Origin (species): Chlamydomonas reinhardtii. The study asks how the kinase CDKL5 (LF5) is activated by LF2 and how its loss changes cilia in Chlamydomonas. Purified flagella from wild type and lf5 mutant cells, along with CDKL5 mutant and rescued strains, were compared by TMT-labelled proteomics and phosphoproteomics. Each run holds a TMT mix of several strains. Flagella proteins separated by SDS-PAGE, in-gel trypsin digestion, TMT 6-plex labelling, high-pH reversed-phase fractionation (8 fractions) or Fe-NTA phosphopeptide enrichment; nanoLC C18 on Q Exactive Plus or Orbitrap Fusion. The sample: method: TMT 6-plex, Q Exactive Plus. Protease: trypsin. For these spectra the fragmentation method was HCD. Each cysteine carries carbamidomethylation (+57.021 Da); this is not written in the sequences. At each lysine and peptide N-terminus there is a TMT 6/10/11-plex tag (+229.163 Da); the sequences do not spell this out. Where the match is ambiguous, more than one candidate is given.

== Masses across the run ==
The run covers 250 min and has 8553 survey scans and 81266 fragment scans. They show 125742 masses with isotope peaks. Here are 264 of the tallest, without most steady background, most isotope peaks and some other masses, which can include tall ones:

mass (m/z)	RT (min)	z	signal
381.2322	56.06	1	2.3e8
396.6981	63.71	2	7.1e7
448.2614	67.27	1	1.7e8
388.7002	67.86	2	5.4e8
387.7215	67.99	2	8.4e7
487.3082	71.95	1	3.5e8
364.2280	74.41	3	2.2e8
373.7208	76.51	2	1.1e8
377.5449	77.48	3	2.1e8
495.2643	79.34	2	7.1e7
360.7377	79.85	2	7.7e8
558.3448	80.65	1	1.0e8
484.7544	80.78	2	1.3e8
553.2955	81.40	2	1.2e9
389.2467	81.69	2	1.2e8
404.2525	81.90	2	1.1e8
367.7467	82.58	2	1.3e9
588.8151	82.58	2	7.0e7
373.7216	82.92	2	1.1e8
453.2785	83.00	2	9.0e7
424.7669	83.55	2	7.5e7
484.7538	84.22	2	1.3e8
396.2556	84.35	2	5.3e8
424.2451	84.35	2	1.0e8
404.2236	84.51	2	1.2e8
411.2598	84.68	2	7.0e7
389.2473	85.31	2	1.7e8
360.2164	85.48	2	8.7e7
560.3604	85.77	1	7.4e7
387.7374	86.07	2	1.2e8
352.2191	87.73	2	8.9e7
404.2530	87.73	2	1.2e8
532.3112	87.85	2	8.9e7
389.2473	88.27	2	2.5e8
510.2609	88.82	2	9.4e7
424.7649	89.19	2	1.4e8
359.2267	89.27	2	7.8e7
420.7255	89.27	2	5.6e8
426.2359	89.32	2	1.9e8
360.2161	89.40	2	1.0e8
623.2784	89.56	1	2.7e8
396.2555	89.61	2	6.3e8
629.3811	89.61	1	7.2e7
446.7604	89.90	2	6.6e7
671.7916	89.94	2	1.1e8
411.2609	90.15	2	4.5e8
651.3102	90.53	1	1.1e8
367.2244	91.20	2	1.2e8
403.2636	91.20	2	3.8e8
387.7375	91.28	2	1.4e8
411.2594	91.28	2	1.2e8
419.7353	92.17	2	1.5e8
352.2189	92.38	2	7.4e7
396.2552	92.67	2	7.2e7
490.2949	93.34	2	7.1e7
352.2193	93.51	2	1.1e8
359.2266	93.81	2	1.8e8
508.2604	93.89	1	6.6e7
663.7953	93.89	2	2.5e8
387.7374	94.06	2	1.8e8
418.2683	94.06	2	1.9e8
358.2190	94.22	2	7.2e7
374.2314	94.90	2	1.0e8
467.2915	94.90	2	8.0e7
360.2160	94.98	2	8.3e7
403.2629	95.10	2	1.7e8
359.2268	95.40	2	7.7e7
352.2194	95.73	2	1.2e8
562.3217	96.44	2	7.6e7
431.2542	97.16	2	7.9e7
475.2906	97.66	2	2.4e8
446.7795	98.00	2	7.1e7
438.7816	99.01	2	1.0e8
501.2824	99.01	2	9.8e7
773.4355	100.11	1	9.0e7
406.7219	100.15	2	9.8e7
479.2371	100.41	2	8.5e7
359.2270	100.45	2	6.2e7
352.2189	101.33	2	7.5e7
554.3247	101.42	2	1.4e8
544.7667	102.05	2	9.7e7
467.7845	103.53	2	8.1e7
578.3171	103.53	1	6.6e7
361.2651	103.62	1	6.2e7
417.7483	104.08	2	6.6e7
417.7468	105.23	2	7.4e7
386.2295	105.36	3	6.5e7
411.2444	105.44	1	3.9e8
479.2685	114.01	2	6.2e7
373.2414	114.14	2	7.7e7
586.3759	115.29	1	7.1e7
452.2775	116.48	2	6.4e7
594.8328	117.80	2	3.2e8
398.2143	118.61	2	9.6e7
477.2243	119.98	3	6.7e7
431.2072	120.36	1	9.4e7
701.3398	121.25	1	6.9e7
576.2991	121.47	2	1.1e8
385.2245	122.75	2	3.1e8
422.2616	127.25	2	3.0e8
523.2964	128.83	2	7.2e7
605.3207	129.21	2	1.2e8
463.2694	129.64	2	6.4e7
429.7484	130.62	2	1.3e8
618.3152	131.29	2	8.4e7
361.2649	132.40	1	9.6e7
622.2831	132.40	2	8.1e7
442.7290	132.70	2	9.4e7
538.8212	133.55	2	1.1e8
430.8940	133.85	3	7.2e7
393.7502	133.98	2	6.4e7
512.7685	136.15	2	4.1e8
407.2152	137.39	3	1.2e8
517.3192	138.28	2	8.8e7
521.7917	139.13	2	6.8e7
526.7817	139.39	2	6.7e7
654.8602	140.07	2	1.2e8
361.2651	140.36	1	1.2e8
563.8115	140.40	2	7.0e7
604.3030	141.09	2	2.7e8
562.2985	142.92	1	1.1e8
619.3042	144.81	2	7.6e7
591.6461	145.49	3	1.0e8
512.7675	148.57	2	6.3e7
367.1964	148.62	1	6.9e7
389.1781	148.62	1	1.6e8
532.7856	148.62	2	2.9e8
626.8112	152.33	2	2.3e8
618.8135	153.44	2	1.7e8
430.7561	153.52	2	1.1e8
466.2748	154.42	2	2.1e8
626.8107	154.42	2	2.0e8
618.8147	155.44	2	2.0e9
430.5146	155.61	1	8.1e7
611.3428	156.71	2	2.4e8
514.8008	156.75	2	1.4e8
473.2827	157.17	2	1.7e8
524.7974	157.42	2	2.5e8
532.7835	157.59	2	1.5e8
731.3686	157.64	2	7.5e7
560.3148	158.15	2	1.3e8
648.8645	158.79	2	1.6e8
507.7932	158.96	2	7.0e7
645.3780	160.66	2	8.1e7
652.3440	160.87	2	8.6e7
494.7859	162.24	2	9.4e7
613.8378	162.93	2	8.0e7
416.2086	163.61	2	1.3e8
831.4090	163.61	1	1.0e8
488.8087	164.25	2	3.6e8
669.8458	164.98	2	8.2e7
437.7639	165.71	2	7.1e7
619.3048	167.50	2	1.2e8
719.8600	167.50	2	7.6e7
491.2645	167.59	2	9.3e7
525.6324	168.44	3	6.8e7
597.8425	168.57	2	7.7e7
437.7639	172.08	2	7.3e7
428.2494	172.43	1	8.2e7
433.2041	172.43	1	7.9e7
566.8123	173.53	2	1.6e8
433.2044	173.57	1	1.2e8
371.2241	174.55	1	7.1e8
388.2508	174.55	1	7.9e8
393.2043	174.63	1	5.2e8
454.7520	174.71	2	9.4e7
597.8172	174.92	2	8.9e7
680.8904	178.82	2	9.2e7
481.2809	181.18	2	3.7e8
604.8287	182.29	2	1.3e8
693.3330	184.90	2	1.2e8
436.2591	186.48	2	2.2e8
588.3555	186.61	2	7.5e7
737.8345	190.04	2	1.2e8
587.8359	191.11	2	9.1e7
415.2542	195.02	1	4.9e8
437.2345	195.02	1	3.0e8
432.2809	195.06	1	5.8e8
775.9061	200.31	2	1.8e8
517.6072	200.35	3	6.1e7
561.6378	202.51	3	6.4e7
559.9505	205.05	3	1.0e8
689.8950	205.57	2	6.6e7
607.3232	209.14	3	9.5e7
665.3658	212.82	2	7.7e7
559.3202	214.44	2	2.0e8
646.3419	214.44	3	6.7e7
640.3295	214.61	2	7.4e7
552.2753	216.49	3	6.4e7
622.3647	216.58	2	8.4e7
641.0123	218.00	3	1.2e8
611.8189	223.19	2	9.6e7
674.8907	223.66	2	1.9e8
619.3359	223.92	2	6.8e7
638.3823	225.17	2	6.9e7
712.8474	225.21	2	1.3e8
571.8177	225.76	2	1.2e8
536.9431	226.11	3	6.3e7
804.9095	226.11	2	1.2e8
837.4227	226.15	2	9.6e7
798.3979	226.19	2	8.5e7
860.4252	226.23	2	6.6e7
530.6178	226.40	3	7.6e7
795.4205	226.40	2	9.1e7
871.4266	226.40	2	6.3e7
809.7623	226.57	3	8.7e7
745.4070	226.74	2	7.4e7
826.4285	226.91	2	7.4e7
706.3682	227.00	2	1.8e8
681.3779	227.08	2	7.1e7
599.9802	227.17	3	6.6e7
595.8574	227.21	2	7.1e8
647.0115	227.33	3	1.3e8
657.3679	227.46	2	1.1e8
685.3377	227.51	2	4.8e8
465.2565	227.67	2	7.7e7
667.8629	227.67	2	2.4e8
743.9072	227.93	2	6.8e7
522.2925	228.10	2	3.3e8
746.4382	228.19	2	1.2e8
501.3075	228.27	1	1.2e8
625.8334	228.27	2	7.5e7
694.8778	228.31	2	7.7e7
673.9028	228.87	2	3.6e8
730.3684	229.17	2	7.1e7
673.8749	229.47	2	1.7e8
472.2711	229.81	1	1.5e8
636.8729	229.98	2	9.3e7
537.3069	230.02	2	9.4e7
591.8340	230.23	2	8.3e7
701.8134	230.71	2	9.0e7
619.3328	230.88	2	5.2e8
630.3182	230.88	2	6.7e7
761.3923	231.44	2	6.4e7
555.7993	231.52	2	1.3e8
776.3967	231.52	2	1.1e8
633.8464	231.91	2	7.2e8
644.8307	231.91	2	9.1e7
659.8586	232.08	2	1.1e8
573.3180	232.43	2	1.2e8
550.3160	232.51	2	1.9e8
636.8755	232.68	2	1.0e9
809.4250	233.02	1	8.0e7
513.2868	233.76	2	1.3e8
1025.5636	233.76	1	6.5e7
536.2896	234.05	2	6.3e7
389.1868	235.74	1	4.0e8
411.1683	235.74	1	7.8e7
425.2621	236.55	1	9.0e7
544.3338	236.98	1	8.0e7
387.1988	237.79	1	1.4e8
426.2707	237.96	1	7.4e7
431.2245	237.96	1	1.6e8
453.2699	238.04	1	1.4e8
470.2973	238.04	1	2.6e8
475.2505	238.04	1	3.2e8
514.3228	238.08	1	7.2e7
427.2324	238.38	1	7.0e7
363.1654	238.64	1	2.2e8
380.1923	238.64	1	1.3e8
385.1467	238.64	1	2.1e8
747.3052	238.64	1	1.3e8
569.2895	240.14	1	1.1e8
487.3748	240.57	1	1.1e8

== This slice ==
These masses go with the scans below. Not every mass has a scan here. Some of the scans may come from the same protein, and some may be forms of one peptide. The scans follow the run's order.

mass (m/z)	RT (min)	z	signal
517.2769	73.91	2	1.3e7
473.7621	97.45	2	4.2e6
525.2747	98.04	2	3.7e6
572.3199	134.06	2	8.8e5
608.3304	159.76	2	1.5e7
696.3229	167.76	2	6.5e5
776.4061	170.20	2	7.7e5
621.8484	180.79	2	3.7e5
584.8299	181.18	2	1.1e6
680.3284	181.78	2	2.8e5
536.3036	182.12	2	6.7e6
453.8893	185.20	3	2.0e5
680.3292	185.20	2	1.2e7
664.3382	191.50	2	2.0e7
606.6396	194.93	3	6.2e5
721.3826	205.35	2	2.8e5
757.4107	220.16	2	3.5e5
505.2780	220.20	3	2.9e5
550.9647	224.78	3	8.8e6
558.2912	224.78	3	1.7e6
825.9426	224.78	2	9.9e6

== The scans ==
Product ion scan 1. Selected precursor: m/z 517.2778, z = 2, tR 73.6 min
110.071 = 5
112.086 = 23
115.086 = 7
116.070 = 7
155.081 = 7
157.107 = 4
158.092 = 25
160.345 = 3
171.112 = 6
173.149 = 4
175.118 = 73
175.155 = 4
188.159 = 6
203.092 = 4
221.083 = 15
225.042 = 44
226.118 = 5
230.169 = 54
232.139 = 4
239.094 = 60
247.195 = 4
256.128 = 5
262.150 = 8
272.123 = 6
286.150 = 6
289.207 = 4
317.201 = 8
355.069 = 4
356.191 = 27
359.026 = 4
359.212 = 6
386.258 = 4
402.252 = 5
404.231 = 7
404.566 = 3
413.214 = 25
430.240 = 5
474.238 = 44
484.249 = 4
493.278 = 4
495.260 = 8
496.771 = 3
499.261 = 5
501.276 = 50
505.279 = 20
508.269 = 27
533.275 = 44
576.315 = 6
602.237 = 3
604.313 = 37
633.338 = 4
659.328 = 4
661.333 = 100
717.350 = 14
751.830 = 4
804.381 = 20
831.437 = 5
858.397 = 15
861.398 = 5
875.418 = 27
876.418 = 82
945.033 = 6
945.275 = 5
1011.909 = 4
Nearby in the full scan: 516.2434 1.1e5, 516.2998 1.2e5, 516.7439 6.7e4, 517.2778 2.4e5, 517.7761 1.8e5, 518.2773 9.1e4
What each peak is:
- y1, 175.118
- y4, 430.240
- y5, 501.276
- y7, 717.350
- b1, 317.201
- b2, 404.231
- b3, 533.275
- b4, 604.313
- b5, 661.333
- y1-H2O, 157.107
- y1-NH3, 158.092
- y3-NH3, 356.191
- y4-NH3, 413.214
- y5-NH3, 484.249
- a1, 289.207
- a3, 505.279
- a4, 576.315
- a5, 633.338
- parent-H2O++, 508.269
- GP internal, 155.081
- AGP internal, 226.118
- GPT internal, 256.128
- imm R-NH3, 112.086
- tag ion, 230.169
Plausible peptides:
1. SSEAGPTR (almost certain, 98%)
Source protein: Uncharacterized protein (CHLRE_14g612250v5, A0A2K3CXB9)

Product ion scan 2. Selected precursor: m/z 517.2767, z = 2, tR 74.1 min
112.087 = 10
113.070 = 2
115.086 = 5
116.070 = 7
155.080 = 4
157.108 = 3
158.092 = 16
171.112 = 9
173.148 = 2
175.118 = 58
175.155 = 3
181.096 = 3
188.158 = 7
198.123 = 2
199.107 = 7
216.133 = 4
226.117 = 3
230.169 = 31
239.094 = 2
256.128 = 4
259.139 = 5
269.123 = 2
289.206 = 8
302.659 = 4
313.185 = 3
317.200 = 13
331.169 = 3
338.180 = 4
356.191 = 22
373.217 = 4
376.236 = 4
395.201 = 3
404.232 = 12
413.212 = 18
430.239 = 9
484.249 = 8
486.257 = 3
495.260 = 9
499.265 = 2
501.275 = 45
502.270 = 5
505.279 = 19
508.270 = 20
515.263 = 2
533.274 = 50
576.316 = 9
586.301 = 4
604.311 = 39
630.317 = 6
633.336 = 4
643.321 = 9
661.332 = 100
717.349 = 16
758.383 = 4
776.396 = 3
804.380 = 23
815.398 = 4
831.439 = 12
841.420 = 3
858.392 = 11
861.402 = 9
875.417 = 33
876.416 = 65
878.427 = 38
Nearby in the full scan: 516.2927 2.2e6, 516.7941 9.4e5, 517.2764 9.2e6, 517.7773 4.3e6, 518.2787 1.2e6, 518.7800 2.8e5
The same precursor as scan 1. Shared peaks include that scan's b2, b3, b4, b5, y1, y4, y5 and y7.
What each peak is:
- y1, 175.118
- y3, 373.217
- y4, 430.239
- y5, 501.275
- y6, 630.317
- y7, 717.349
- b1, 317.200
- b2, 404.232
- b3, 533.274
- b4, 604.311
- b5, 661.332
- b6, 758.383
- y1-H2O, 157.108
- y1-NH3, 158.092
- y2-NH3, 259.139
- y3-NH3, 356.191
- y4-NH3, 413.212
- y5-NH3, 484.249
- b3-H2O, 515.263
- b4-H2O, 586.301
- b5-H2O, 643.321
- b7-H2O, 841.420
- a1, 289.206
- a2, 376.236
- a3, 505.279
- a4, 576.316
- a5, 633.336
- parent-H2O++, 508.270
- GP internal, 155.080
- PT-CO internal, 171.112
- PT-H2O internal, 181.096
- PT internal, 199.107
- AGP internal, 226.117
- GPT internal, 256.128
- imm R-NH3, 112.087
- tag ion, 230.169
Plausible peptides:
1. SSEAGPTR (almost certain, 99%)
Source protein: Uncharacterized protein (CHLRE_14g612250v5, A0A2K3CXB9)

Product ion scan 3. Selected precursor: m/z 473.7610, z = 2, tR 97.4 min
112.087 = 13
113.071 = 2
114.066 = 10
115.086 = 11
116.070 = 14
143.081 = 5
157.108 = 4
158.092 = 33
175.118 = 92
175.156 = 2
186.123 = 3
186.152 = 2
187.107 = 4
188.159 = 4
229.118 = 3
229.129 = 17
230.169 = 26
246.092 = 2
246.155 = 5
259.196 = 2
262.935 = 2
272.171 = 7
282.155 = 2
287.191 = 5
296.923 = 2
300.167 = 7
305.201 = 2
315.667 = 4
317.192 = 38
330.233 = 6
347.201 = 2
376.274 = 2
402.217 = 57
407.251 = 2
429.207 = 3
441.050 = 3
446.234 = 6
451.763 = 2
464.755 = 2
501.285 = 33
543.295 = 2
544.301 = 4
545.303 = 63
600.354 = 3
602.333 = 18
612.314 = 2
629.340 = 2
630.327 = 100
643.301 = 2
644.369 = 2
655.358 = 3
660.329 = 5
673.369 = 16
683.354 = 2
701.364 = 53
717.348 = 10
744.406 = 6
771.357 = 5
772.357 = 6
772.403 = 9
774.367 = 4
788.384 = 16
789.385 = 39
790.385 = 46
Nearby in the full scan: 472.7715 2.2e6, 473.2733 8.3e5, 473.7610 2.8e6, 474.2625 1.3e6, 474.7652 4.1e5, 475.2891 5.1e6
What each peak is:
- y1, 175.118
- y2, 246.155
- y3, 317.192
- y4, 446.234
- y5, 545.303
- y6, 660.329
- b1, 287.191
- b2, 402.217
- b3, 501.285
- b4, 630.327
- b5, 701.364
- b6, 772.403
- y1-H2O, 157.108
- y1-NH3, 158.092
- y2-NH3, 229.129
- y3-NH3, 300.167
- y4-NH3, 429.207
- y6-NH3, 643.301
- b4-H2O, 612.314
- b5-H2O, 683.354
- a1, 259.196
- a4, 602.333
- a5, 673.369
- a6, 744.406
- parent-H2O++, 464.755
- AA-CO internal, 115.086
- AA internal, 143.081
- VE internal, 229.118
- imm R-NH3, 112.087
- tag ion, 230.169
Plausible peptides:
1. GDVEAAR (almost certain, 99%)
Source protein: AAA+ ATPase domain-containing protein (CHLRE_17g747247v5, A0A2K3CS49)

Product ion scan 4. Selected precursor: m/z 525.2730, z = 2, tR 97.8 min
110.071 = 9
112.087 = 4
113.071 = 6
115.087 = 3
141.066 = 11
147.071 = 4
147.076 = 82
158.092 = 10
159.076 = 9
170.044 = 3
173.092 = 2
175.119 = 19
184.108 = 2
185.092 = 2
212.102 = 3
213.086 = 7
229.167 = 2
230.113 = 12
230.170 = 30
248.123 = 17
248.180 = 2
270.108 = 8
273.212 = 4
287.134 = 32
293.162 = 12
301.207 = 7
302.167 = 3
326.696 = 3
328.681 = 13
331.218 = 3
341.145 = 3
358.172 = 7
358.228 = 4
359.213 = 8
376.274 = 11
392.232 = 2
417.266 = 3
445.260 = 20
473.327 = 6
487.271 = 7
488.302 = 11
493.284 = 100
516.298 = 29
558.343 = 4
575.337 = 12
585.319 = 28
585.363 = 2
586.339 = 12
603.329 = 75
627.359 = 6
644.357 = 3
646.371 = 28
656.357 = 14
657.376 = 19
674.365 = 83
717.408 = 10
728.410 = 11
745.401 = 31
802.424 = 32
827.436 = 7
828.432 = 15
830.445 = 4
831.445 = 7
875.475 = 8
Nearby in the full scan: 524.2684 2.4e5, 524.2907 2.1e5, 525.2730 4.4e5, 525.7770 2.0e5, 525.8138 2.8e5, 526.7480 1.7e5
What each peak is:
- y1, 147.076
- y2, 248.123
- b1, 301.207
- b2, 358.228
- b3, 445.260
- b4, 516.298
- b5, 603.329
- b6, 674.365
- b7, 745.401
- b8, 802.424
- y2-H2O, 230.113
- y3-H2O, 287.134
- y4-H2O, 358.172
- b5-H2O, 585.319
- b6-H2O, 656.357
- a1, 273.212
- a3, 417.266
- a4, 488.302
- a5, 575.337
- a6, 646.371
- a7, 717.408
- SA-H2O internal, 141.066
- SA internal, 159.076
- tag ion, 230.170
Plausible peptides:
1. AGSASAAGTQ (almost certain, 98%)
Source protein: Uncharacterized protein (CHLRE_02g107850v5, A8I3T3)

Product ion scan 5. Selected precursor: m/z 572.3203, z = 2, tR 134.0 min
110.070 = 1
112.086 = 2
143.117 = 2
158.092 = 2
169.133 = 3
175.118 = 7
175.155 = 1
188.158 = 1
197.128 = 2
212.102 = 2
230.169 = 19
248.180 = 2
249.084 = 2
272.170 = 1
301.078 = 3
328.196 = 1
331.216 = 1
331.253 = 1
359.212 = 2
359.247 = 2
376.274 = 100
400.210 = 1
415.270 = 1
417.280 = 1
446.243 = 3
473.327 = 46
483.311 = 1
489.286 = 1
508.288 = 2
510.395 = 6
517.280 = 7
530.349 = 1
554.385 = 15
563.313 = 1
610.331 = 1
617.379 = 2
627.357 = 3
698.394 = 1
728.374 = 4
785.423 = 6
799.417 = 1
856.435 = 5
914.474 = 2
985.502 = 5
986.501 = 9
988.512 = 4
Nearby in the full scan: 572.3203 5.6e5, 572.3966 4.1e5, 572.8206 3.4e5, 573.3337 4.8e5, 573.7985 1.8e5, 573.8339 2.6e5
What each peak is:
- y1, 175.118
- y6, 627.357
- y7, 698.394
- y8, 785.423
- b1, 359.212
- b2, 446.243
- b3, 517.280
- b5, 728.374
- b6, 799.417
- b7, 856.435
- y1-NH3, 158.092
- y3-NH3, 328.196
- y6-NH3, 610.331
- a1, 331.216
- a3, 489.286
- parent-H2O++, 563.313
- imm R-NH3, 112.086
- tag ion, 230.169
Plausible peptides:
1. ESAPNAGIR (almost certain, 99%)
Source protein: Carbohydrate kinase PfkB domain-containing protein (CHLRE_01g039850v5, A0A2K3E7B6)

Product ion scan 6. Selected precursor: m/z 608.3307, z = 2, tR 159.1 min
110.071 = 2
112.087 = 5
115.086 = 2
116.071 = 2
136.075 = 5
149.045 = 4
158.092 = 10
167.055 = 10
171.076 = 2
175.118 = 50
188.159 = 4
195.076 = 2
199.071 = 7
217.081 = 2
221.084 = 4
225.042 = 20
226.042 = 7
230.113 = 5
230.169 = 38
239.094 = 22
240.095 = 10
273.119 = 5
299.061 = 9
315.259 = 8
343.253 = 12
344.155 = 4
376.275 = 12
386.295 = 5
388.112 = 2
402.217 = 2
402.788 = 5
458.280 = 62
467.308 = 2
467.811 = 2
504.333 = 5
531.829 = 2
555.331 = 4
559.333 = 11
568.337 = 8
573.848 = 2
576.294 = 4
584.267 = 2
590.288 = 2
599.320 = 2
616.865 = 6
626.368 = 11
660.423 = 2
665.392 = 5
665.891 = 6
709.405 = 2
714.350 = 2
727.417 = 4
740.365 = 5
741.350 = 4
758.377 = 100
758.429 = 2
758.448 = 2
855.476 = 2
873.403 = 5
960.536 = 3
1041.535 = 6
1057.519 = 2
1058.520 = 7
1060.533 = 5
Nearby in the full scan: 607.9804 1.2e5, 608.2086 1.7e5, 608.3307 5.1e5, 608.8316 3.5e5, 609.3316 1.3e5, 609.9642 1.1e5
What each peak is:
- y1, 175.118
- y5, 590.288
- y7, 758.377
- y8, 873.403
- b1, 343.253
- b2, 458.280
- b3, 555.331
- b4, 626.368
- b5, 727.417
- b6, 855.476
- b8, 1041.535
- y1-NH3, 158.092
- y2-NH3, 273.119
- y3-NH3, 344.155
- y7-H2O, 740.365
- y7-NH3, 741.350
- b5-H2O, 709.405
- a1, 315.259
- parent-H2O++, 599.320
- TQ internal, 230.113
- PATQAD internal, 584.267
- imm R-NH3, 112.087
- tag ion, 230.169
Plausible peptides:
1. LDPATQADR (almost certain, 99%)
Source protein: Uncharacterized protein (CHLRE_14g612250v5, A0A2K3CXB9)

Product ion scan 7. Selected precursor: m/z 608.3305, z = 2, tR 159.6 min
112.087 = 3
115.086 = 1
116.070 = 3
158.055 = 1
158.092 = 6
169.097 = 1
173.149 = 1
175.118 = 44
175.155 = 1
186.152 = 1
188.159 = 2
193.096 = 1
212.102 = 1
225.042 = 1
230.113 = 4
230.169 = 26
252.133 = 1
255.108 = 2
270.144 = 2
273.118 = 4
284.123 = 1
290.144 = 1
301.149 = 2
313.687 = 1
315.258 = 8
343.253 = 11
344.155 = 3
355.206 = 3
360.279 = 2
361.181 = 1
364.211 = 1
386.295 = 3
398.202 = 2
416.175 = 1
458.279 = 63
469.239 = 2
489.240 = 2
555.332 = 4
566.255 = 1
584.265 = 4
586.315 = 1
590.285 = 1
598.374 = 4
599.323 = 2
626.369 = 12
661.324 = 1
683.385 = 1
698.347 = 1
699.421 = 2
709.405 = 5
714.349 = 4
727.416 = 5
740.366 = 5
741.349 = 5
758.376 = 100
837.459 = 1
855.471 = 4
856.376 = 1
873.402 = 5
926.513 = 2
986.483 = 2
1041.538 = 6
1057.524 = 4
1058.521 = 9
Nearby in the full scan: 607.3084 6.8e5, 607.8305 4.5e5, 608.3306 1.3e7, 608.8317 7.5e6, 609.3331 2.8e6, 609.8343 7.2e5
The same precursor as scan 6. Recurring here: scan 6's b4, b5, b6, b8, y1, y5, y7 and y8.
What each peak is:
- y1, 175.118
- y2, 290.144
- y3, 361.181
- y4, 489.240
- y5, 590.285
- y6, 661.324
- y7, 758.376
- y8, 873.402
- b1, 343.253
- b2, 458.279
- b3, 555.332
- b4, 626.369
- b5, 727.416
- b6, 855.471
- b7, 926.513
- b8, 1041.538
- y1-NH3, 158.092
- y2-NH3, 273.118
- y3-NH3, 344.155
- y7-H2O, 740.366
- y7-NH3, 741.349
- y8-NH3, 856.376
- b5-H2O, 709.405
- b6-H2O, 837.459
- a1, 315.258
- a4, 598.374
- a5, 699.421
- parent-H2O++, 599.323
- PA internal, 169.097
- TQ-H2O internal, 212.102
- TQ internal, 230.113
- PAT-H2O internal, 252.133
- PAT internal, 270.144
- DPA internal, 284.123
- ATQ internal, 301.149
- PATQ internal, 398.202
- TQAD internal, 416.175
- PATQA internal, 469.239
- PATQAD internal, 584.265
- imm R-NH3, 112.087
- tag ion, 230.169
Plausible peptides:
1. LDPATQADR (almost certain, 99%)
Source protein: Uncharacterized protein (CHLRE_14g612250v5, A0A2K3CXB9)

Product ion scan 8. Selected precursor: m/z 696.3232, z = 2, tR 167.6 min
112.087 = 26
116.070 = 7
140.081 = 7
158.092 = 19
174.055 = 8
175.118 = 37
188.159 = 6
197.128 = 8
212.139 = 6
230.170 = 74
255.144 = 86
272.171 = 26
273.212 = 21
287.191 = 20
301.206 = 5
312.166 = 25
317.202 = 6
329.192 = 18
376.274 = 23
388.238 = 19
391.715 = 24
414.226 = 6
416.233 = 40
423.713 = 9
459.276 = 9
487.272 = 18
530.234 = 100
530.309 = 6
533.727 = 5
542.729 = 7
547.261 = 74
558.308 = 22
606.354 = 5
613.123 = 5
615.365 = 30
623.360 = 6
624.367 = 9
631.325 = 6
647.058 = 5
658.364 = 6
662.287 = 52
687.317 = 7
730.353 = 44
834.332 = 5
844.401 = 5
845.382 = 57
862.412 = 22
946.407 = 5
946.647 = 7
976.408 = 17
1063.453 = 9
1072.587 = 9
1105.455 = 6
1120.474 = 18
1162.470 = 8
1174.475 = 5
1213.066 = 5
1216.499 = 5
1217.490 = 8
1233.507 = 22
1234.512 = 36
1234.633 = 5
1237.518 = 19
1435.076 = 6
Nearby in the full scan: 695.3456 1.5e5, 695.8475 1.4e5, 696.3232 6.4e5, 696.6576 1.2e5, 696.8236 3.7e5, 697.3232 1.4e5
What each peak is:
- y1, 175.118
- y2, 272.171
- y3, 329.192
- y4, 547.261
- y5, 662.287
- y7, 834.332
- y9, 976.408
- y10, 1105.455
- b1, 287.191
- b2, 416.233
- b3, 487.272
- b4, 558.308
- b6, 730.353
- b7, 845.382
- b8, 1063.453
- b9, 1120.474
- y1-NH3, 158.092
- y2-NH3, 255.144
- y3-NH3, 312.166
- y4-NH3, 530.234
- a2, 388.238
- a3, 459.276
- a4, 530.309
- parent-H2O++, 687.317
- imm R-NH3, 112.087
- tag ion, 230.170
Plausible peptides:
1. GEAAGDDW(diox)GPR (highly likely, 90%)
Source protein: Uncharacterized protein (CHLRE_14g612250v5, A0A2K3CXB9)

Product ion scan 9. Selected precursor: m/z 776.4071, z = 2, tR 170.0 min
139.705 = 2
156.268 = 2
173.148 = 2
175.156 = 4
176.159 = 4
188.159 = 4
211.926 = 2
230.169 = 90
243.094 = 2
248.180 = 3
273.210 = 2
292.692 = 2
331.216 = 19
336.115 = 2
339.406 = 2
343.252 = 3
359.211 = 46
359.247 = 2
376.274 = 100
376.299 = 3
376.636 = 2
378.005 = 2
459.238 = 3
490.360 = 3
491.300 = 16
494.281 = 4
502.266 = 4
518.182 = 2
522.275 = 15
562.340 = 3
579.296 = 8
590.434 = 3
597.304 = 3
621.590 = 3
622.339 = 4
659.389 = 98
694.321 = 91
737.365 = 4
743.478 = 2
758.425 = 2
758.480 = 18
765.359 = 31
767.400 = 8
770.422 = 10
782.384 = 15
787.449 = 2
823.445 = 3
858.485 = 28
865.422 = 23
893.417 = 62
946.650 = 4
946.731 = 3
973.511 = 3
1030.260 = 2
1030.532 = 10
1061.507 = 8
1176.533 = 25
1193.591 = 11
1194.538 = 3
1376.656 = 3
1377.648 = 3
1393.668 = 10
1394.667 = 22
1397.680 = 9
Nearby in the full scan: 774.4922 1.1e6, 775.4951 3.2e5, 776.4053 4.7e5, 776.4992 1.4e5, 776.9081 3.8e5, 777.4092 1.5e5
What each peak is:
- y1, 376.274
- y2, 491.300
- y3, 562.340
- y4, 659.389
- y5, 787.449
- y6, 858.485
- y7, 973.511
- y8, 1030.532
- y9, 1193.591
- y9++, 597.304
- b1, 359.211
- b2, 522.275
- b3, 579.296
- b4, 694.321
- b5, 765.359
- b6, 893.417
- b8, 1061.507
- b9, 1176.533
- y1-NH3, 359.247
- y5-NH3, 770.422
- a1, 331.216
- a2, 494.281
- a5, 737.365
- a6, 865.422
- parent-H2O++, 767.400
- YGD internal, 336.115
- tag ion, 230.169
Plausible peptides:
1. EYGDAQPADK (almost certain, 99%)
Source protein: Crossover junction endonuclease MUS81-like HHH domain-containing protein (CHLRE_09g388726v5, A0A2K3DDZ0)

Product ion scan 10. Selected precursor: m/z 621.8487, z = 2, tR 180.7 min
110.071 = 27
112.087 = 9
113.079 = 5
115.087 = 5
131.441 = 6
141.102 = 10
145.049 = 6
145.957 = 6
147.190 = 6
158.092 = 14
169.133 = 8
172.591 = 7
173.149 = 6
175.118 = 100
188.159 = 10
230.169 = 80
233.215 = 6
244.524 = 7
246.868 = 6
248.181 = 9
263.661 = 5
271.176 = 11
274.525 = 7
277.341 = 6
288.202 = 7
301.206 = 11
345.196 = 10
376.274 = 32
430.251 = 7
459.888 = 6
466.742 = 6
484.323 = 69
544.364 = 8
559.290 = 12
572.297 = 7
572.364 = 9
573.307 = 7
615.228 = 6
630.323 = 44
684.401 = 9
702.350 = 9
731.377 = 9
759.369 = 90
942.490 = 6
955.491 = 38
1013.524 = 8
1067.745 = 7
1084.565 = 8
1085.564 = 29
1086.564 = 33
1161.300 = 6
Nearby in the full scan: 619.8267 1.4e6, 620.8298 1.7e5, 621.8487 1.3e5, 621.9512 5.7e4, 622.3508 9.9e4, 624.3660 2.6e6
What each peak is:
- y1, 175.118
- y2, 288.202
- y4, 484.323
- y6, 684.401
- y8, 942.490
- b1, 301.206
- b2, 430.251
- b3, 559.290
- b4, 630.323
- b5, 759.369
- b7, 955.491
- y1-NH3, 158.092
- y2-NH3, 271.176
- a5, 731.377
- imm R-NH3, 112.087
- tag ion, 230.169
Plausible peptides:
1. AQ(deam)EAEPVLR (almost certain, 99%)
Source protein: AAA+ ATPase domain-containing protein (CHLRE_17g747247v5, A0A2K3CS49)

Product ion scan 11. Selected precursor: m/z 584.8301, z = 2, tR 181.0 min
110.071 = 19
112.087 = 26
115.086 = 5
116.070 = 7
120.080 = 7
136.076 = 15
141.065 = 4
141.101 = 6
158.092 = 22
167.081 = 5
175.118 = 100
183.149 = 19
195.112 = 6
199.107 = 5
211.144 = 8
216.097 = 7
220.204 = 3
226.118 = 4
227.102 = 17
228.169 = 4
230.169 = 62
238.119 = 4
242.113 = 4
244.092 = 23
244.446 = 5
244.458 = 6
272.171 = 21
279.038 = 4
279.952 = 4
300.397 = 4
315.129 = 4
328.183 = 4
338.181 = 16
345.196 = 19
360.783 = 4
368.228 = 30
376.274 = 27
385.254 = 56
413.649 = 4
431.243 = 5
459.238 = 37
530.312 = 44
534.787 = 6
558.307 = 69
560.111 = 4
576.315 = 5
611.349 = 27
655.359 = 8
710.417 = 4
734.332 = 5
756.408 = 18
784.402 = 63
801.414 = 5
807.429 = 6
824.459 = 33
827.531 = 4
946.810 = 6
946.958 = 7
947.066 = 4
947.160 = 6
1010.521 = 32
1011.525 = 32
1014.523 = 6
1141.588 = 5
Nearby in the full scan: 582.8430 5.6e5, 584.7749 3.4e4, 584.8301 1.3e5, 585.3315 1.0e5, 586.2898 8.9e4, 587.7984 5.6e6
What each peak is:
- y1, 175.118
- y3, 385.254
- y5, 611.349
- y6, 710.417
- y7, 824.459
- b1, 345.196
- b2, 459.238
- b3, 558.307
- b4, 655.359
- b5, 784.402
- y1-NH3, 158.092
- y3-NH3, 368.228
- y7-NH3, 807.429
- a2, 431.243
- a3, 530.312
- a5, 756.408
- parent-NH3++, 576.315
- PI-CO internal, 183.149
- PE-CO internal, 199.107
- PI internal, 211.144
- PE internal, 227.102
- imm R-NH3, 112.087
- tag ion, 230.169
Plausible peptides:
1. DNVPEPIR (almost certain, 99%)
Source protein: Importin N-terminal domain-containing protein (CHLRE_02g084650v5, A0A2K3E0S6)

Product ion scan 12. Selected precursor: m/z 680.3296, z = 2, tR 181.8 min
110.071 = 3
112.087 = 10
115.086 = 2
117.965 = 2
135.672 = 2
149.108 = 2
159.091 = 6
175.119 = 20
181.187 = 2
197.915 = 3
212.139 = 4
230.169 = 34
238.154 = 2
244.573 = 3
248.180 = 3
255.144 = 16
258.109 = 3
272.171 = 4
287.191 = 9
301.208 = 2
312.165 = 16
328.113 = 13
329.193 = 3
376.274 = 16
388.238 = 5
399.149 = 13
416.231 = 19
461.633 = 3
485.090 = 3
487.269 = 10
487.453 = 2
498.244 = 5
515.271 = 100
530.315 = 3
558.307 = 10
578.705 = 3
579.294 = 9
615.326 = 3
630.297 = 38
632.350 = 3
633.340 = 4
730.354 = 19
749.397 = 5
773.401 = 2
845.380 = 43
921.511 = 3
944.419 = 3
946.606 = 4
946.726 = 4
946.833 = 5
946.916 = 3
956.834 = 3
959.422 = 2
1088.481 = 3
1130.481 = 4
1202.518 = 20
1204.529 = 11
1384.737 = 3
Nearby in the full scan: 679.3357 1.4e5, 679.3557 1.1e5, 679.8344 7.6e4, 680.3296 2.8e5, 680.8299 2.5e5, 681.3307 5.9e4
Against scan 8, the neutral mass is about 31.99 Da lighter. The peaks in common include that scan's b2, b3, b4, b6, b7, y1, y2 and y3. Moved by the same mass: scan 8's b9 to 1088.481, y4 to 515.271, y5 to 630.297, y9 to 944.419.
What each peak is:
- y1, 175.119
- y2, 272.171
- y3, 329.193
- y4, 515.271
- y5, 630.297
- y9, 944.419
- b1, 287.191
- b2, 416.231
- b3, 487.269
- b4, 558.307
- b5, 615.326
- b6, 730.354
- b7, 845.380
- b9, 1088.481
- y2-NH3, 255.144
- y3-NH3, 312.165
- y4-NH3, 498.244
- a2, 388.238
- a4, 530.315
- imm R-NH3, 112.087
- imm W, 159.091
- tag ion, 230.169
Plausible peptides:
1. GEAAGDDWGPR (almost certain, 99%)
Source protein: Uncharacterized protein (CHLRE_14g612250v5, A0A2K3CXB9)

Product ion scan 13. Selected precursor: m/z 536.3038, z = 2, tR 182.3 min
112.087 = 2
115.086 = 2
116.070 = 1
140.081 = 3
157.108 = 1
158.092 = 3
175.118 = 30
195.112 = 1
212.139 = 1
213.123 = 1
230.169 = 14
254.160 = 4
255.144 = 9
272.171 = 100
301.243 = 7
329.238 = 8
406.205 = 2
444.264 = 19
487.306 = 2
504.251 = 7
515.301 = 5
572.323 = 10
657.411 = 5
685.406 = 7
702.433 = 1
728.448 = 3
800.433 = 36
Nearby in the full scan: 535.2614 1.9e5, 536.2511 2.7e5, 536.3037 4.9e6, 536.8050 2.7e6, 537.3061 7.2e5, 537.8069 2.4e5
What each peak is:
- y1, 175.118
- y2, 272.171
- b1, 329.238
- b2, 444.264
- b3, 515.301
- b4, 572.323
- b5, 685.406
- b6, 800.433
- y1-H2O, 157.108
- y1-NH3, 158.092
- y2-H2O, 254.160
- y2-NH3, 255.144
- a1, 301.243
- a3, 487.306
- a5, 657.411
- imm R-NH3, 112.087
- tag ion, 230.169
Plausible peptides:
1. VDAGLDPR (almost certain, 99%)
Source protein: AAA+ ATPase domain-containing protein (CHLRE_17g747247v5, A0A2K3CS49)

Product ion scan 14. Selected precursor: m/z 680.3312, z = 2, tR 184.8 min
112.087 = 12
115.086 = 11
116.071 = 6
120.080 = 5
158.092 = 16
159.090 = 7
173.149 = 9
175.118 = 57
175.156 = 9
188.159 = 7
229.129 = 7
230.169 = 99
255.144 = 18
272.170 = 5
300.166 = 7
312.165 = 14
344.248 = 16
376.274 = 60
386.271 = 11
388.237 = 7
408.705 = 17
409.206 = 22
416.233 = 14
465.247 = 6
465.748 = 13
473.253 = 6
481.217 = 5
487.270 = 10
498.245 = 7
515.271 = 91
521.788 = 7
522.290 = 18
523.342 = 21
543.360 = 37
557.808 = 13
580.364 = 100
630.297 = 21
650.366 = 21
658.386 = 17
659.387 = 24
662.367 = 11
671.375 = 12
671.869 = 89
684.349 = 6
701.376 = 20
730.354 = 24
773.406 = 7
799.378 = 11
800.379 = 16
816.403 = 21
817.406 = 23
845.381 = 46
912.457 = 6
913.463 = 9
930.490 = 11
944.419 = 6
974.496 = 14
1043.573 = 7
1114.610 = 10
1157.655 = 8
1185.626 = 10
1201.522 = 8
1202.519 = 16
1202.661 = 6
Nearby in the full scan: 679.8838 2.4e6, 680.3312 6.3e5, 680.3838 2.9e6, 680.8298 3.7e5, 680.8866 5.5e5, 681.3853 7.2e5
The same precursor as scan 12, but 3 min later. The peaks in common include that scan's b3, b6, b7, y1, y2, y4, y5 and y9.
What each peak is:
- y1, 175.118
- y2, 272.170
- y4, 515.271
- y5, 630.297
- y9, 944.419
- b2, 416.233
- b3, 487.270
- b6, 730.354
- b7, 845.381
- y1-NH3, 158.092
- y2-NH3, 255.144
- y3-NH3, 312.165
- y4-NH3, 498.245
- a2, 388.237
- imm R-NH3, 112.087
- imm W, 159.090
- tag ion, 230.169
Plausible peptides:
1. GEAAGDDWGPR (almost certain, 99%)
Source protein: Uncharacterized protein (CHLRE_14g612250v5, A0A2K3CXB9)
Further peaks fit a co-eluting peptide: RAEDDLLAAR (2+, m/z 679.88): y5 543.360, y6 658.386, b4 701.376, b5 816.403

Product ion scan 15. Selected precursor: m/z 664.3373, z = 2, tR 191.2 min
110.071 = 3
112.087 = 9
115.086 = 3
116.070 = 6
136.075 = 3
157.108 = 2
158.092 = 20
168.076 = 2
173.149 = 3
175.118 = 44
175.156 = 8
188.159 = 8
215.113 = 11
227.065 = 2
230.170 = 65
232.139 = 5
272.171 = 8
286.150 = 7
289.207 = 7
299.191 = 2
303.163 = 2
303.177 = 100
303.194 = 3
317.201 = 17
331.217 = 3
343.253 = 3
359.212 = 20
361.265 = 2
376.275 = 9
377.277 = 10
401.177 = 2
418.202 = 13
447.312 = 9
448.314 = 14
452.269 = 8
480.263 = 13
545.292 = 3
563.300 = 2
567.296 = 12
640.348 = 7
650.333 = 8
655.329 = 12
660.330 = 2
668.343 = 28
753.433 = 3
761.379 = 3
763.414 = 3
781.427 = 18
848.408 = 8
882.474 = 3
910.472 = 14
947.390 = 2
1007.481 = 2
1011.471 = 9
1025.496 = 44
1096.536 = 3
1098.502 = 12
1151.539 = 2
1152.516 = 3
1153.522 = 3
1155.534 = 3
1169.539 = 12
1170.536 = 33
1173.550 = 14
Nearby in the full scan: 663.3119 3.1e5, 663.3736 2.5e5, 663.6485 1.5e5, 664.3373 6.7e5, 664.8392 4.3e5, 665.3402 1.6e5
What each peak is:
- y1, 175.118
- y2, 232.139
- y3, 303.177
- y4, 418.202
- y6, 660.330
- y7, 761.379
- y8, 848.408
- y9, 1011.471
- b1, 317.201
- b2, 480.263
- b3, 567.296
- b4, 668.343
- b5, 781.427
- b6, 910.472
- b7, 1025.496
- b8, 1096.536
- y1-H2O, 157.108
- y1-NH3, 158.092
- y2-NH3, 215.113
- y3-NH3, 286.150
- y4-NH3, 401.177
- b4-H2O, 650.333
- b5-H2O, 763.414
- b7-H2O, 1007.481
- a1, 289.207
- a2, 452.269
- a4, 640.348
- a5, 753.433
- a6, 882.474
- parent-H2O++, 655.329
- imm R-NH3, 112.087
- imm Y, 136.075
- tag ion, 230.170
Plausible peptides:
1. SYSTLEDAGR (almost certain, 99%)
Source protein: Uncharacterized protein (CHLRE_14g612250v5, A0A2K3CXB9)

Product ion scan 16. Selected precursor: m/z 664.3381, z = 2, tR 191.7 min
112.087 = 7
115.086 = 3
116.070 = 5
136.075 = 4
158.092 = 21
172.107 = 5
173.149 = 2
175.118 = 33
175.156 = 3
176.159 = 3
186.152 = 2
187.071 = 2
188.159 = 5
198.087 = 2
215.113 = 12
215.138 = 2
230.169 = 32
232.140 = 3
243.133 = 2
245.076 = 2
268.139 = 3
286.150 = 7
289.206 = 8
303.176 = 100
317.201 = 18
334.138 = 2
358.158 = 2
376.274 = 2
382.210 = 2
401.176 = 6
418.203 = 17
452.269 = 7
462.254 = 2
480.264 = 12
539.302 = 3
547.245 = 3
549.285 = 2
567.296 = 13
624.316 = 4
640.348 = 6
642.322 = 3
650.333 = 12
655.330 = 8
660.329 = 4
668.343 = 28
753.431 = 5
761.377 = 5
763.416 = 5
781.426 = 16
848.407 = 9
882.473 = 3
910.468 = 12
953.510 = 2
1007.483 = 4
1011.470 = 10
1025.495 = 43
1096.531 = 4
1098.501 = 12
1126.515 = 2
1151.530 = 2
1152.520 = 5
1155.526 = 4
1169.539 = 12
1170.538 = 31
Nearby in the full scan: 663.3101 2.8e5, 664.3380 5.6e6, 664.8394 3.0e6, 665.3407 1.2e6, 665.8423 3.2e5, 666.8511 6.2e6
The same precursor as scan 15. Shared peaks include scan 15's y1, y2, y3, y4, y6, y7, y8 and y9.
What each peak is:
- y1, 175.118
- y2, 232.140
- y3, 303.176
- y4, 418.203
- y5, 547.245
- y6, 660.329
- y7, 761.377
- y8, 848.407
- y9, 1011.470
- b1, 317.201
- b2, 480.264
- b3, 567.296
- b4, 668.343
- b5, 781.426
- b6, 910.468
- b7, 1025.495
- b8, 1096.531
- y1-NH3, 158.092
- y2-NH3, 215.113
- y3-NH3, 286.150
- y4-NH3, 401.176
- y6-H2O, 642.322
- b2-H2O, 462.254
- b3-H2O, 549.285
- b4-H2O, 650.333
- b5-H2O, 763.416
- b7-H2O, 1007.483
- a1, 289.206
- a2, 452.269
- a3, 539.302
- a4, 640.348
- a5, 753.431
- a6, 882.473
- parent-H2O++, 655.330
- DA internal, 187.071
- TL internal, 215.138
- LE internal, 243.133
- ED internal, 245.076
- LED internal, 358.158
- imm R-NH3, 112.087
- imm Y, 136.075
- tag ion, 230.169
Plausible peptides:
1. SYSTLEDAGR (almost certain, 99%)
Source protein: Uncharacterized protein (CHLRE_14g612250v5, A0A2K3CXB9)

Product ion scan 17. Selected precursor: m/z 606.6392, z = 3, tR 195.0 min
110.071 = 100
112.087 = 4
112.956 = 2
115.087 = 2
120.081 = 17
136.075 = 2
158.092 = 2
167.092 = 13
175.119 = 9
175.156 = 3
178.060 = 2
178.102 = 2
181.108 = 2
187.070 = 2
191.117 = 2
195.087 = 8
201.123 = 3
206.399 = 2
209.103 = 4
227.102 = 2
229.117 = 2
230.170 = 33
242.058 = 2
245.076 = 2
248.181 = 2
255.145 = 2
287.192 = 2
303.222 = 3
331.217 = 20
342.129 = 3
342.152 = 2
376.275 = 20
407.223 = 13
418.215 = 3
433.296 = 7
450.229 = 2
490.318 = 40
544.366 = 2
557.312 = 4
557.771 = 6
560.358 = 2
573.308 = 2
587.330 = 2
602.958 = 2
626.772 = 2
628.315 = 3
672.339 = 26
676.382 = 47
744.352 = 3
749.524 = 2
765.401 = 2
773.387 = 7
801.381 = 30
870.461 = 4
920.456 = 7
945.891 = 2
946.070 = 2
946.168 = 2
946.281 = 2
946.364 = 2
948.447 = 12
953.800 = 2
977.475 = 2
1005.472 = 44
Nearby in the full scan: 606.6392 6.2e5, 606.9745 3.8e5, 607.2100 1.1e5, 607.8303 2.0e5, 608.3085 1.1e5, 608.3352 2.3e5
What each peak is:
- y1, 376.275
- y2, 433.296
- y3, 490.318
- y5, 676.382
- y6++, 407.223
- y7, 870.461
- y12++, 744.352
- b1, 331.217
- b3, 557.312
- b4, 672.339
- b5, 801.381
- b6, 948.447
- b7, 1005.472
- y4-H2O, 587.330
- a1, 303.222
- a5, 773.387
- a6, 920.456
- a7, 977.475
- GH-CO internal, 167.092
- HA-CO internal, 181.108
- AD internal, 187.070
- GH internal, 195.087
- HA internal, 209.103
- PE internal, 227.102
- ED internal, 245.076
- PED internal, 342.129
- imm H, 110.071
- imm F, 120.081
- tag ion, 230.170
Plausible peptides:
1. TPEDEFGHADGGK (almost certain, 99%)
Source protein: Crossover junction endonuclease MUS81-like HHH domain-containing protein (CHLRE_09g388726v5, A0A2K3DDZ0)

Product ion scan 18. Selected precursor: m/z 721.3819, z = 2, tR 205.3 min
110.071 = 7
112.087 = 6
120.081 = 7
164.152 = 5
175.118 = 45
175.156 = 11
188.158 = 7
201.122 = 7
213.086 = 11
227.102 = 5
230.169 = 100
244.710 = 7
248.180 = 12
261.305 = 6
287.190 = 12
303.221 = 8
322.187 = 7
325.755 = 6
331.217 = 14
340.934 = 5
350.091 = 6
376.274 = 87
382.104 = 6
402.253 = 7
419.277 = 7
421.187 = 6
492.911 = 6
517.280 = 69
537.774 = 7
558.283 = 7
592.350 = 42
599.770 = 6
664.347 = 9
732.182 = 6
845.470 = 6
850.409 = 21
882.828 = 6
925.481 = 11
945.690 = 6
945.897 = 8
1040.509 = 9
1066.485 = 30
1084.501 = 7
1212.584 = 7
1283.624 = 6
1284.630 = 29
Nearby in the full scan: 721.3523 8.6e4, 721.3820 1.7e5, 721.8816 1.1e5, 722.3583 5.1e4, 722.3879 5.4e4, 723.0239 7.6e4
What each peak is:
- y1, 376.274
- y3, 592.350
- y6, 925.481
- y7, 1040.509
- b1, 331.217
- b2, 402.253
- b3, 517.280
- b4, 664.347
- b6, 850.409
- b8, 1066.485
- a1, 303.221
- imm F, 120.081
- tag ion, 230.169
Plausible peptides:
1. TADFADTDK (almost certain, 99%)
Source protein: Crossover junction endonuclease MUS81-like HHH domain-containing protein (CHLRE_09g388726v5, A0A2K3DDZ0)

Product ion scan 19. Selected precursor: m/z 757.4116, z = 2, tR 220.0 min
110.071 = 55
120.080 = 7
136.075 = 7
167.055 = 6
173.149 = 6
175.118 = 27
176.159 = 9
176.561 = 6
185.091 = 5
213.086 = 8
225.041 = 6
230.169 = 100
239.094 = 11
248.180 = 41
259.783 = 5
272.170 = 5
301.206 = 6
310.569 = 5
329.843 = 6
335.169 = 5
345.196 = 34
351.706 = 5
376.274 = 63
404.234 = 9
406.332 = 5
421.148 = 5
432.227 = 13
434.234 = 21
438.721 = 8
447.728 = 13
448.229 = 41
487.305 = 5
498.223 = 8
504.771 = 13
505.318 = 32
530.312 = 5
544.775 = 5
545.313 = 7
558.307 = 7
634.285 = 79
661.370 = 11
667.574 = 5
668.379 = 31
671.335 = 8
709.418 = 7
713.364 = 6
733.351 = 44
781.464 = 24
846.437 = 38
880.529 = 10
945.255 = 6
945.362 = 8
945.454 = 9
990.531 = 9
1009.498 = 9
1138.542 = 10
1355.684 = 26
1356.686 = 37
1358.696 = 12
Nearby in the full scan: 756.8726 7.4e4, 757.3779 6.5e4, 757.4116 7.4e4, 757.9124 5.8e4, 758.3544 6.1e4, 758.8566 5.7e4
What each peak is:
- y1, 376.274
- y2, 505.318
- y3, 668.379
- y4, 781.464
- y5, 880.529
- b1, 345.196
- b2, 432.227
- b4, 634.285
- b5, 733.351
- b6, 846.437
- b7, 1009.498
- b8, 1138.542
- y2-H2O, 487.305
- a2, 404.234
- imm Y, 136.075
- tag ion, 230.169
Plausible peptides:
1. DSSDVIYEK (almost certain, 99%)
Source protein: Uridine kinase (CHLRE_13g573800v5, A0A2K3CZU9)

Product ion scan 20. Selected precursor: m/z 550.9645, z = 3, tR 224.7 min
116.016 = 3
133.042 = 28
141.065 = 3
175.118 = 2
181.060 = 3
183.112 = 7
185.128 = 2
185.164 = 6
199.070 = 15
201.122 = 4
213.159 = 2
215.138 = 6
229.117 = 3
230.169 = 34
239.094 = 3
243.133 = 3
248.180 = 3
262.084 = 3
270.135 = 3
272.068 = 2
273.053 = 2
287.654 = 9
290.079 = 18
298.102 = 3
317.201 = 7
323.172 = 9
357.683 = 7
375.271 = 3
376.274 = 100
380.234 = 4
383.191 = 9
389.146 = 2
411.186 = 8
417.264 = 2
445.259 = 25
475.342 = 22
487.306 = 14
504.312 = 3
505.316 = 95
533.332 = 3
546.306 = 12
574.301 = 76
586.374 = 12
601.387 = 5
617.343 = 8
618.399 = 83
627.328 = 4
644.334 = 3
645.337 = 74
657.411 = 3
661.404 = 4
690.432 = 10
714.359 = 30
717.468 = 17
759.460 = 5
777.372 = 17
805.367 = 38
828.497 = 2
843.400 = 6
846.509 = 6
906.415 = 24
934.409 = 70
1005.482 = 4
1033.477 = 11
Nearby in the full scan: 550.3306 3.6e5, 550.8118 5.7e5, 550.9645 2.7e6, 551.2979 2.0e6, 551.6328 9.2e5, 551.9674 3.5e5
What each peak is:
- y1, 376.274
- y2, 505.316
- y3, 618.399
- y4, 717.468
- y5, 846.509
- b1, 317.201
- b2, 445.259
- b3, 574.301
- b4, 645.337
- b5, 805.367
- b6, 934.409
- b7, 1033.477
- y2-H2O, 487.306
- y5-H2O, 828.497
- b4-H2O, 627.328
- a2, 417.264
- a3, 546.306
- a4, 617.343
- a5, 777.372
- a6, 906.415
- a7, 1005.482
- VL-CO internal, 185.164
- EV-CO internal, 201.122
- VL internal, 213.159
- LE-CO internal, 215.138
- EV internal, 229.117
- LE internal, 243.133
- CE-CO internal, 262.084
- CE-H2O internal, 272.068
- CE internal, 290.079
- CEV internal, 389.146
- imm C(cam), 133.042
- tag ion, 230.169
Plausible peptides:
1. SQEACEVLEK (almost certain, 99%)
Source protein: AAA+ ATPase domain-containing protein (CHLRE_17g747247v5, A0A2K3CS49)

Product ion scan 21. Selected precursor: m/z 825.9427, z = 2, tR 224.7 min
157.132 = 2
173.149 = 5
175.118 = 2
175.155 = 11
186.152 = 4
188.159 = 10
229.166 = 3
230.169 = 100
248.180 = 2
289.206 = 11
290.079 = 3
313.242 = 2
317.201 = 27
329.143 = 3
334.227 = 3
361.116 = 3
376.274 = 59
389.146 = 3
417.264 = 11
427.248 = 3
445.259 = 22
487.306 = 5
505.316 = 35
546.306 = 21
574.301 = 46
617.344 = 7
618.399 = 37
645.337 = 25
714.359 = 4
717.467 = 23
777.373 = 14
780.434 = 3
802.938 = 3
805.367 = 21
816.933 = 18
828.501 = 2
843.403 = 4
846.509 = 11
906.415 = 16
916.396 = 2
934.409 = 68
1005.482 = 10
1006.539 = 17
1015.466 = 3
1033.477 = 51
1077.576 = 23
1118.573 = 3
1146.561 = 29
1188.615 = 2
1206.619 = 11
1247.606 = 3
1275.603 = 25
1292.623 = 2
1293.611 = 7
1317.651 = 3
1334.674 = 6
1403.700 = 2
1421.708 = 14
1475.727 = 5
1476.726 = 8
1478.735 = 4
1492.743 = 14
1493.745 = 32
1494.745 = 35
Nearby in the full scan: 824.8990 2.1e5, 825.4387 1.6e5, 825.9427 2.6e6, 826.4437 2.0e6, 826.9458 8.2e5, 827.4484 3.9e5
Same neutral mass as scan 20, in a different charge state and at about the same time. Shared peaks include scan 20's b5, b6, b7, y1, y2, y3, y4 and y5.
What each peak is:
- y1, 376.274
- y2, 505.316
- y3, 618.399
- y4, 717.467
- y5, 846.509
- y6, 1006.539
- y7, 1077.576
- y8, 1206.619
- y9, 1334.674
- b1, 317.201
- b2, 445.259
- b3, 574.301
- b4, 645.337
- b5, 805.367
- b6, 934.409
- b7, 1033.477
- b8, 1146.561
- b9, 1275.603
- y2-H2O, 487.306
- y5-H2O, 828.501
- y8-H2O, 1188.615
- y9-NH3, 1317.651
- b2-H2O, 427.248
- b6-H2O, 916.396
- b7-H2O, 1015.466
- a1, 289.206
- a2, 417.264
- a3, 546.306
- a4, 617.344
- a5, 777.373
- a6, 906.415
- a7, 1005.482
- a8, 1118.573
- a9, 1247.606
- parent-H2O++, 816.933
- CE internal, 290.079
- QEA internal, 329.143
- EAC internal, 361.116
- CEV internal, 389.146
- tag ion, 230.169
Plausible peptides:
1. SQEACEVLEK (almost certain, 99%)
Source protein: AAA+ ATPase domain-containing protein (CHLRE_17g747247v5, A0A2K3CS49)

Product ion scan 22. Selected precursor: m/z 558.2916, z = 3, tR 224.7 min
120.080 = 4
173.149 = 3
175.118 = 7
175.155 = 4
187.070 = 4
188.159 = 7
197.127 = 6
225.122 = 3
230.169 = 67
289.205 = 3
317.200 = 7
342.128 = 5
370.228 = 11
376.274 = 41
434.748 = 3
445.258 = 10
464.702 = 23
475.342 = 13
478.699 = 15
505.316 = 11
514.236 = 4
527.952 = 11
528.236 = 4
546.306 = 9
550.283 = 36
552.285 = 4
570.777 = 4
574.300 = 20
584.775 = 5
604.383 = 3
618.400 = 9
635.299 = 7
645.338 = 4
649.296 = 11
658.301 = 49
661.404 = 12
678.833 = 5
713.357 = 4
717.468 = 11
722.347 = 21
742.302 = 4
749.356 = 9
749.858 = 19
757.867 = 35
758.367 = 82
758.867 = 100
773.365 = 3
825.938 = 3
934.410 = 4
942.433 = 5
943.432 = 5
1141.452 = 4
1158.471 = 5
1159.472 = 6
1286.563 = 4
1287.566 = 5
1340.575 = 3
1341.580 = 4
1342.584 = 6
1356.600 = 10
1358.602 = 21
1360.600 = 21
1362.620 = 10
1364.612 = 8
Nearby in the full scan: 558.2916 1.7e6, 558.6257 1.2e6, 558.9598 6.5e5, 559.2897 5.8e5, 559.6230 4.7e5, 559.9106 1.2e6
Relative to scan 20, this peptide measures about 21.98 Da heavier. The peaks in common include scan 20's b1, b2, b3, b4, y1, y2, y3 and y4.
What each peak is:
- y1, 376.274
- y2, 505.316
- y3, 618.400
- y4, 717.468
- y5++, 434.748
- y7++, 550.283
- y9++, 678.833
- b1, 317.200
- b2, 445.258
- b3, 574.300
- b4, 645.338
- a1, 289.205
- a3, 546.306
- parent-H2O+++, 552.285
- tag ion, 230.169
Plausible peptides:
1. SQEACEVLEK, carrying a sodium ion in place of a proton (+21.982 Da) at an undetermined site (highly likely, 90%)
Source protein: AAA+ ATPase domain-containing protein (CHLRE_17g747247v5, A0A2K3CS49)

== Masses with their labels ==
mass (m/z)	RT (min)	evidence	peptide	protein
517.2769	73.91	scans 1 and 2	SSEAGPTR	Uncharacterized protein (A0A2K3CXB9)
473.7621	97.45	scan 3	GDVEAAR	AAA+ ATPase domain-containing protein (A0A2K3CS49)
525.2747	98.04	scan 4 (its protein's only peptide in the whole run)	AGSASAAGTQ	Uncharacterized protein (A8I3T3) (rests on one peptide)
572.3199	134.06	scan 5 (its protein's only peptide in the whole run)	ESAPNAGIR	Carbohydrate kinase PfkB domain-containing protein (A0A2K3E7B6) (rests on one peptide)
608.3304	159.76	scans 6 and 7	LDPATQADR	Uncharacterized protein (A0A2K3CXB9)
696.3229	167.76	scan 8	GEAAGDDW(diox)GPR	Uncharacterized protein (A0A2K3CXB9)
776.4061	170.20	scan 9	EYGDAQPADK	Crossover junction endonuclease MUS81-like HHH domain-containing protein (A0A2K3DDZ0)
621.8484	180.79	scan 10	AQ(deam)EAEPVLR	AAA+ ATPase domain-containing protein (A0A2K3CS49)
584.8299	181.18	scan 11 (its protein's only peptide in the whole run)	DNVPEPIR	Importin N-terminal domain-containing protein (A0A2K3E0S6) (rests on one peptide)
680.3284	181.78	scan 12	GEAAGDDWGPR	Uncharacterized protein (A0A2K3CXB9)
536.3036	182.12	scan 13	VDAGLDPR	AAA+ ATPase domain-containing protein (A0A2K3CS49)
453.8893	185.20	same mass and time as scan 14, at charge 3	GEAAGDDWGPR	Uncharacterized protein (A0A2K3CXB9)
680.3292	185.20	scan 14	GEAAGDDWGPR	Uncharacterized protein (A0A2K3CXB9)
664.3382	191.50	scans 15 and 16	SYSTLEDAGR	Uncharacterized protein (A0A2K3CXB9)
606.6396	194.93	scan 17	TPEDEFGHADGGK	Crossover junction endonuclease MUS81-like HHH domain-containing protein (A0A2K3DDZ0)
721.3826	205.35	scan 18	TADFADTDK	Crossover junction endonuclease MUS81-like HHH domain-containing protein (A0A2K3DDZ0)
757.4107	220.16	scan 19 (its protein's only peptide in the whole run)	DSSDVIYEK	Uridine kinase (A0A2K3CZU9) (rests on one peptide)
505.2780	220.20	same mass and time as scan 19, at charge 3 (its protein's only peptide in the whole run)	DSSDVIYEK	Uridine kinase (A0A2K3CZU9) (rests on one peptide)
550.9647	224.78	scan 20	SQEACEVLEK	AAA+ ATPase domain-containing protein (A0A2K3CS49)
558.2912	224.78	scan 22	SQEACEVLEK with a sodium ion in place of a proton (+21.982 Da); the site is not settled	AAA+ ATPase domain-containing protein (A0A2K3CS49)
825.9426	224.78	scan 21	SQEACEVLEK	AAA+ ATPase domain-containing protein (A0A2K3CS49)

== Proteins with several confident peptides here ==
- Scans 1, 2, 6, 7, 8, 12, 14, 15 and 16: 4 peptides of Uncharacterized protein (CHLRE_14g612250v5, A0A2K3CXB9). These scans cover residues 28-37, 73-81, 106-113 and 311-321 of its 421 residues.
- Scans 3, 10, 13, 20, 21 and 22: 4 peptides of AAA+ ATPase domain-containing protein (CHLRE_17g747247v5, A0A2K3CS49). These scans cover residues 1557-1565, 1608-1614, 1771-1780 and 1811-1818 of its 1846 residues.
- Scans 9, 17 and 18: 3 peptides of Crossover junction endonuclease MUS81-like HHH domain-containing protein (CHLRE_09g388726v5, A0A2K3DDZ0). These scans cover residues 74-83, 213-221 and 233-245 of its 370 residues.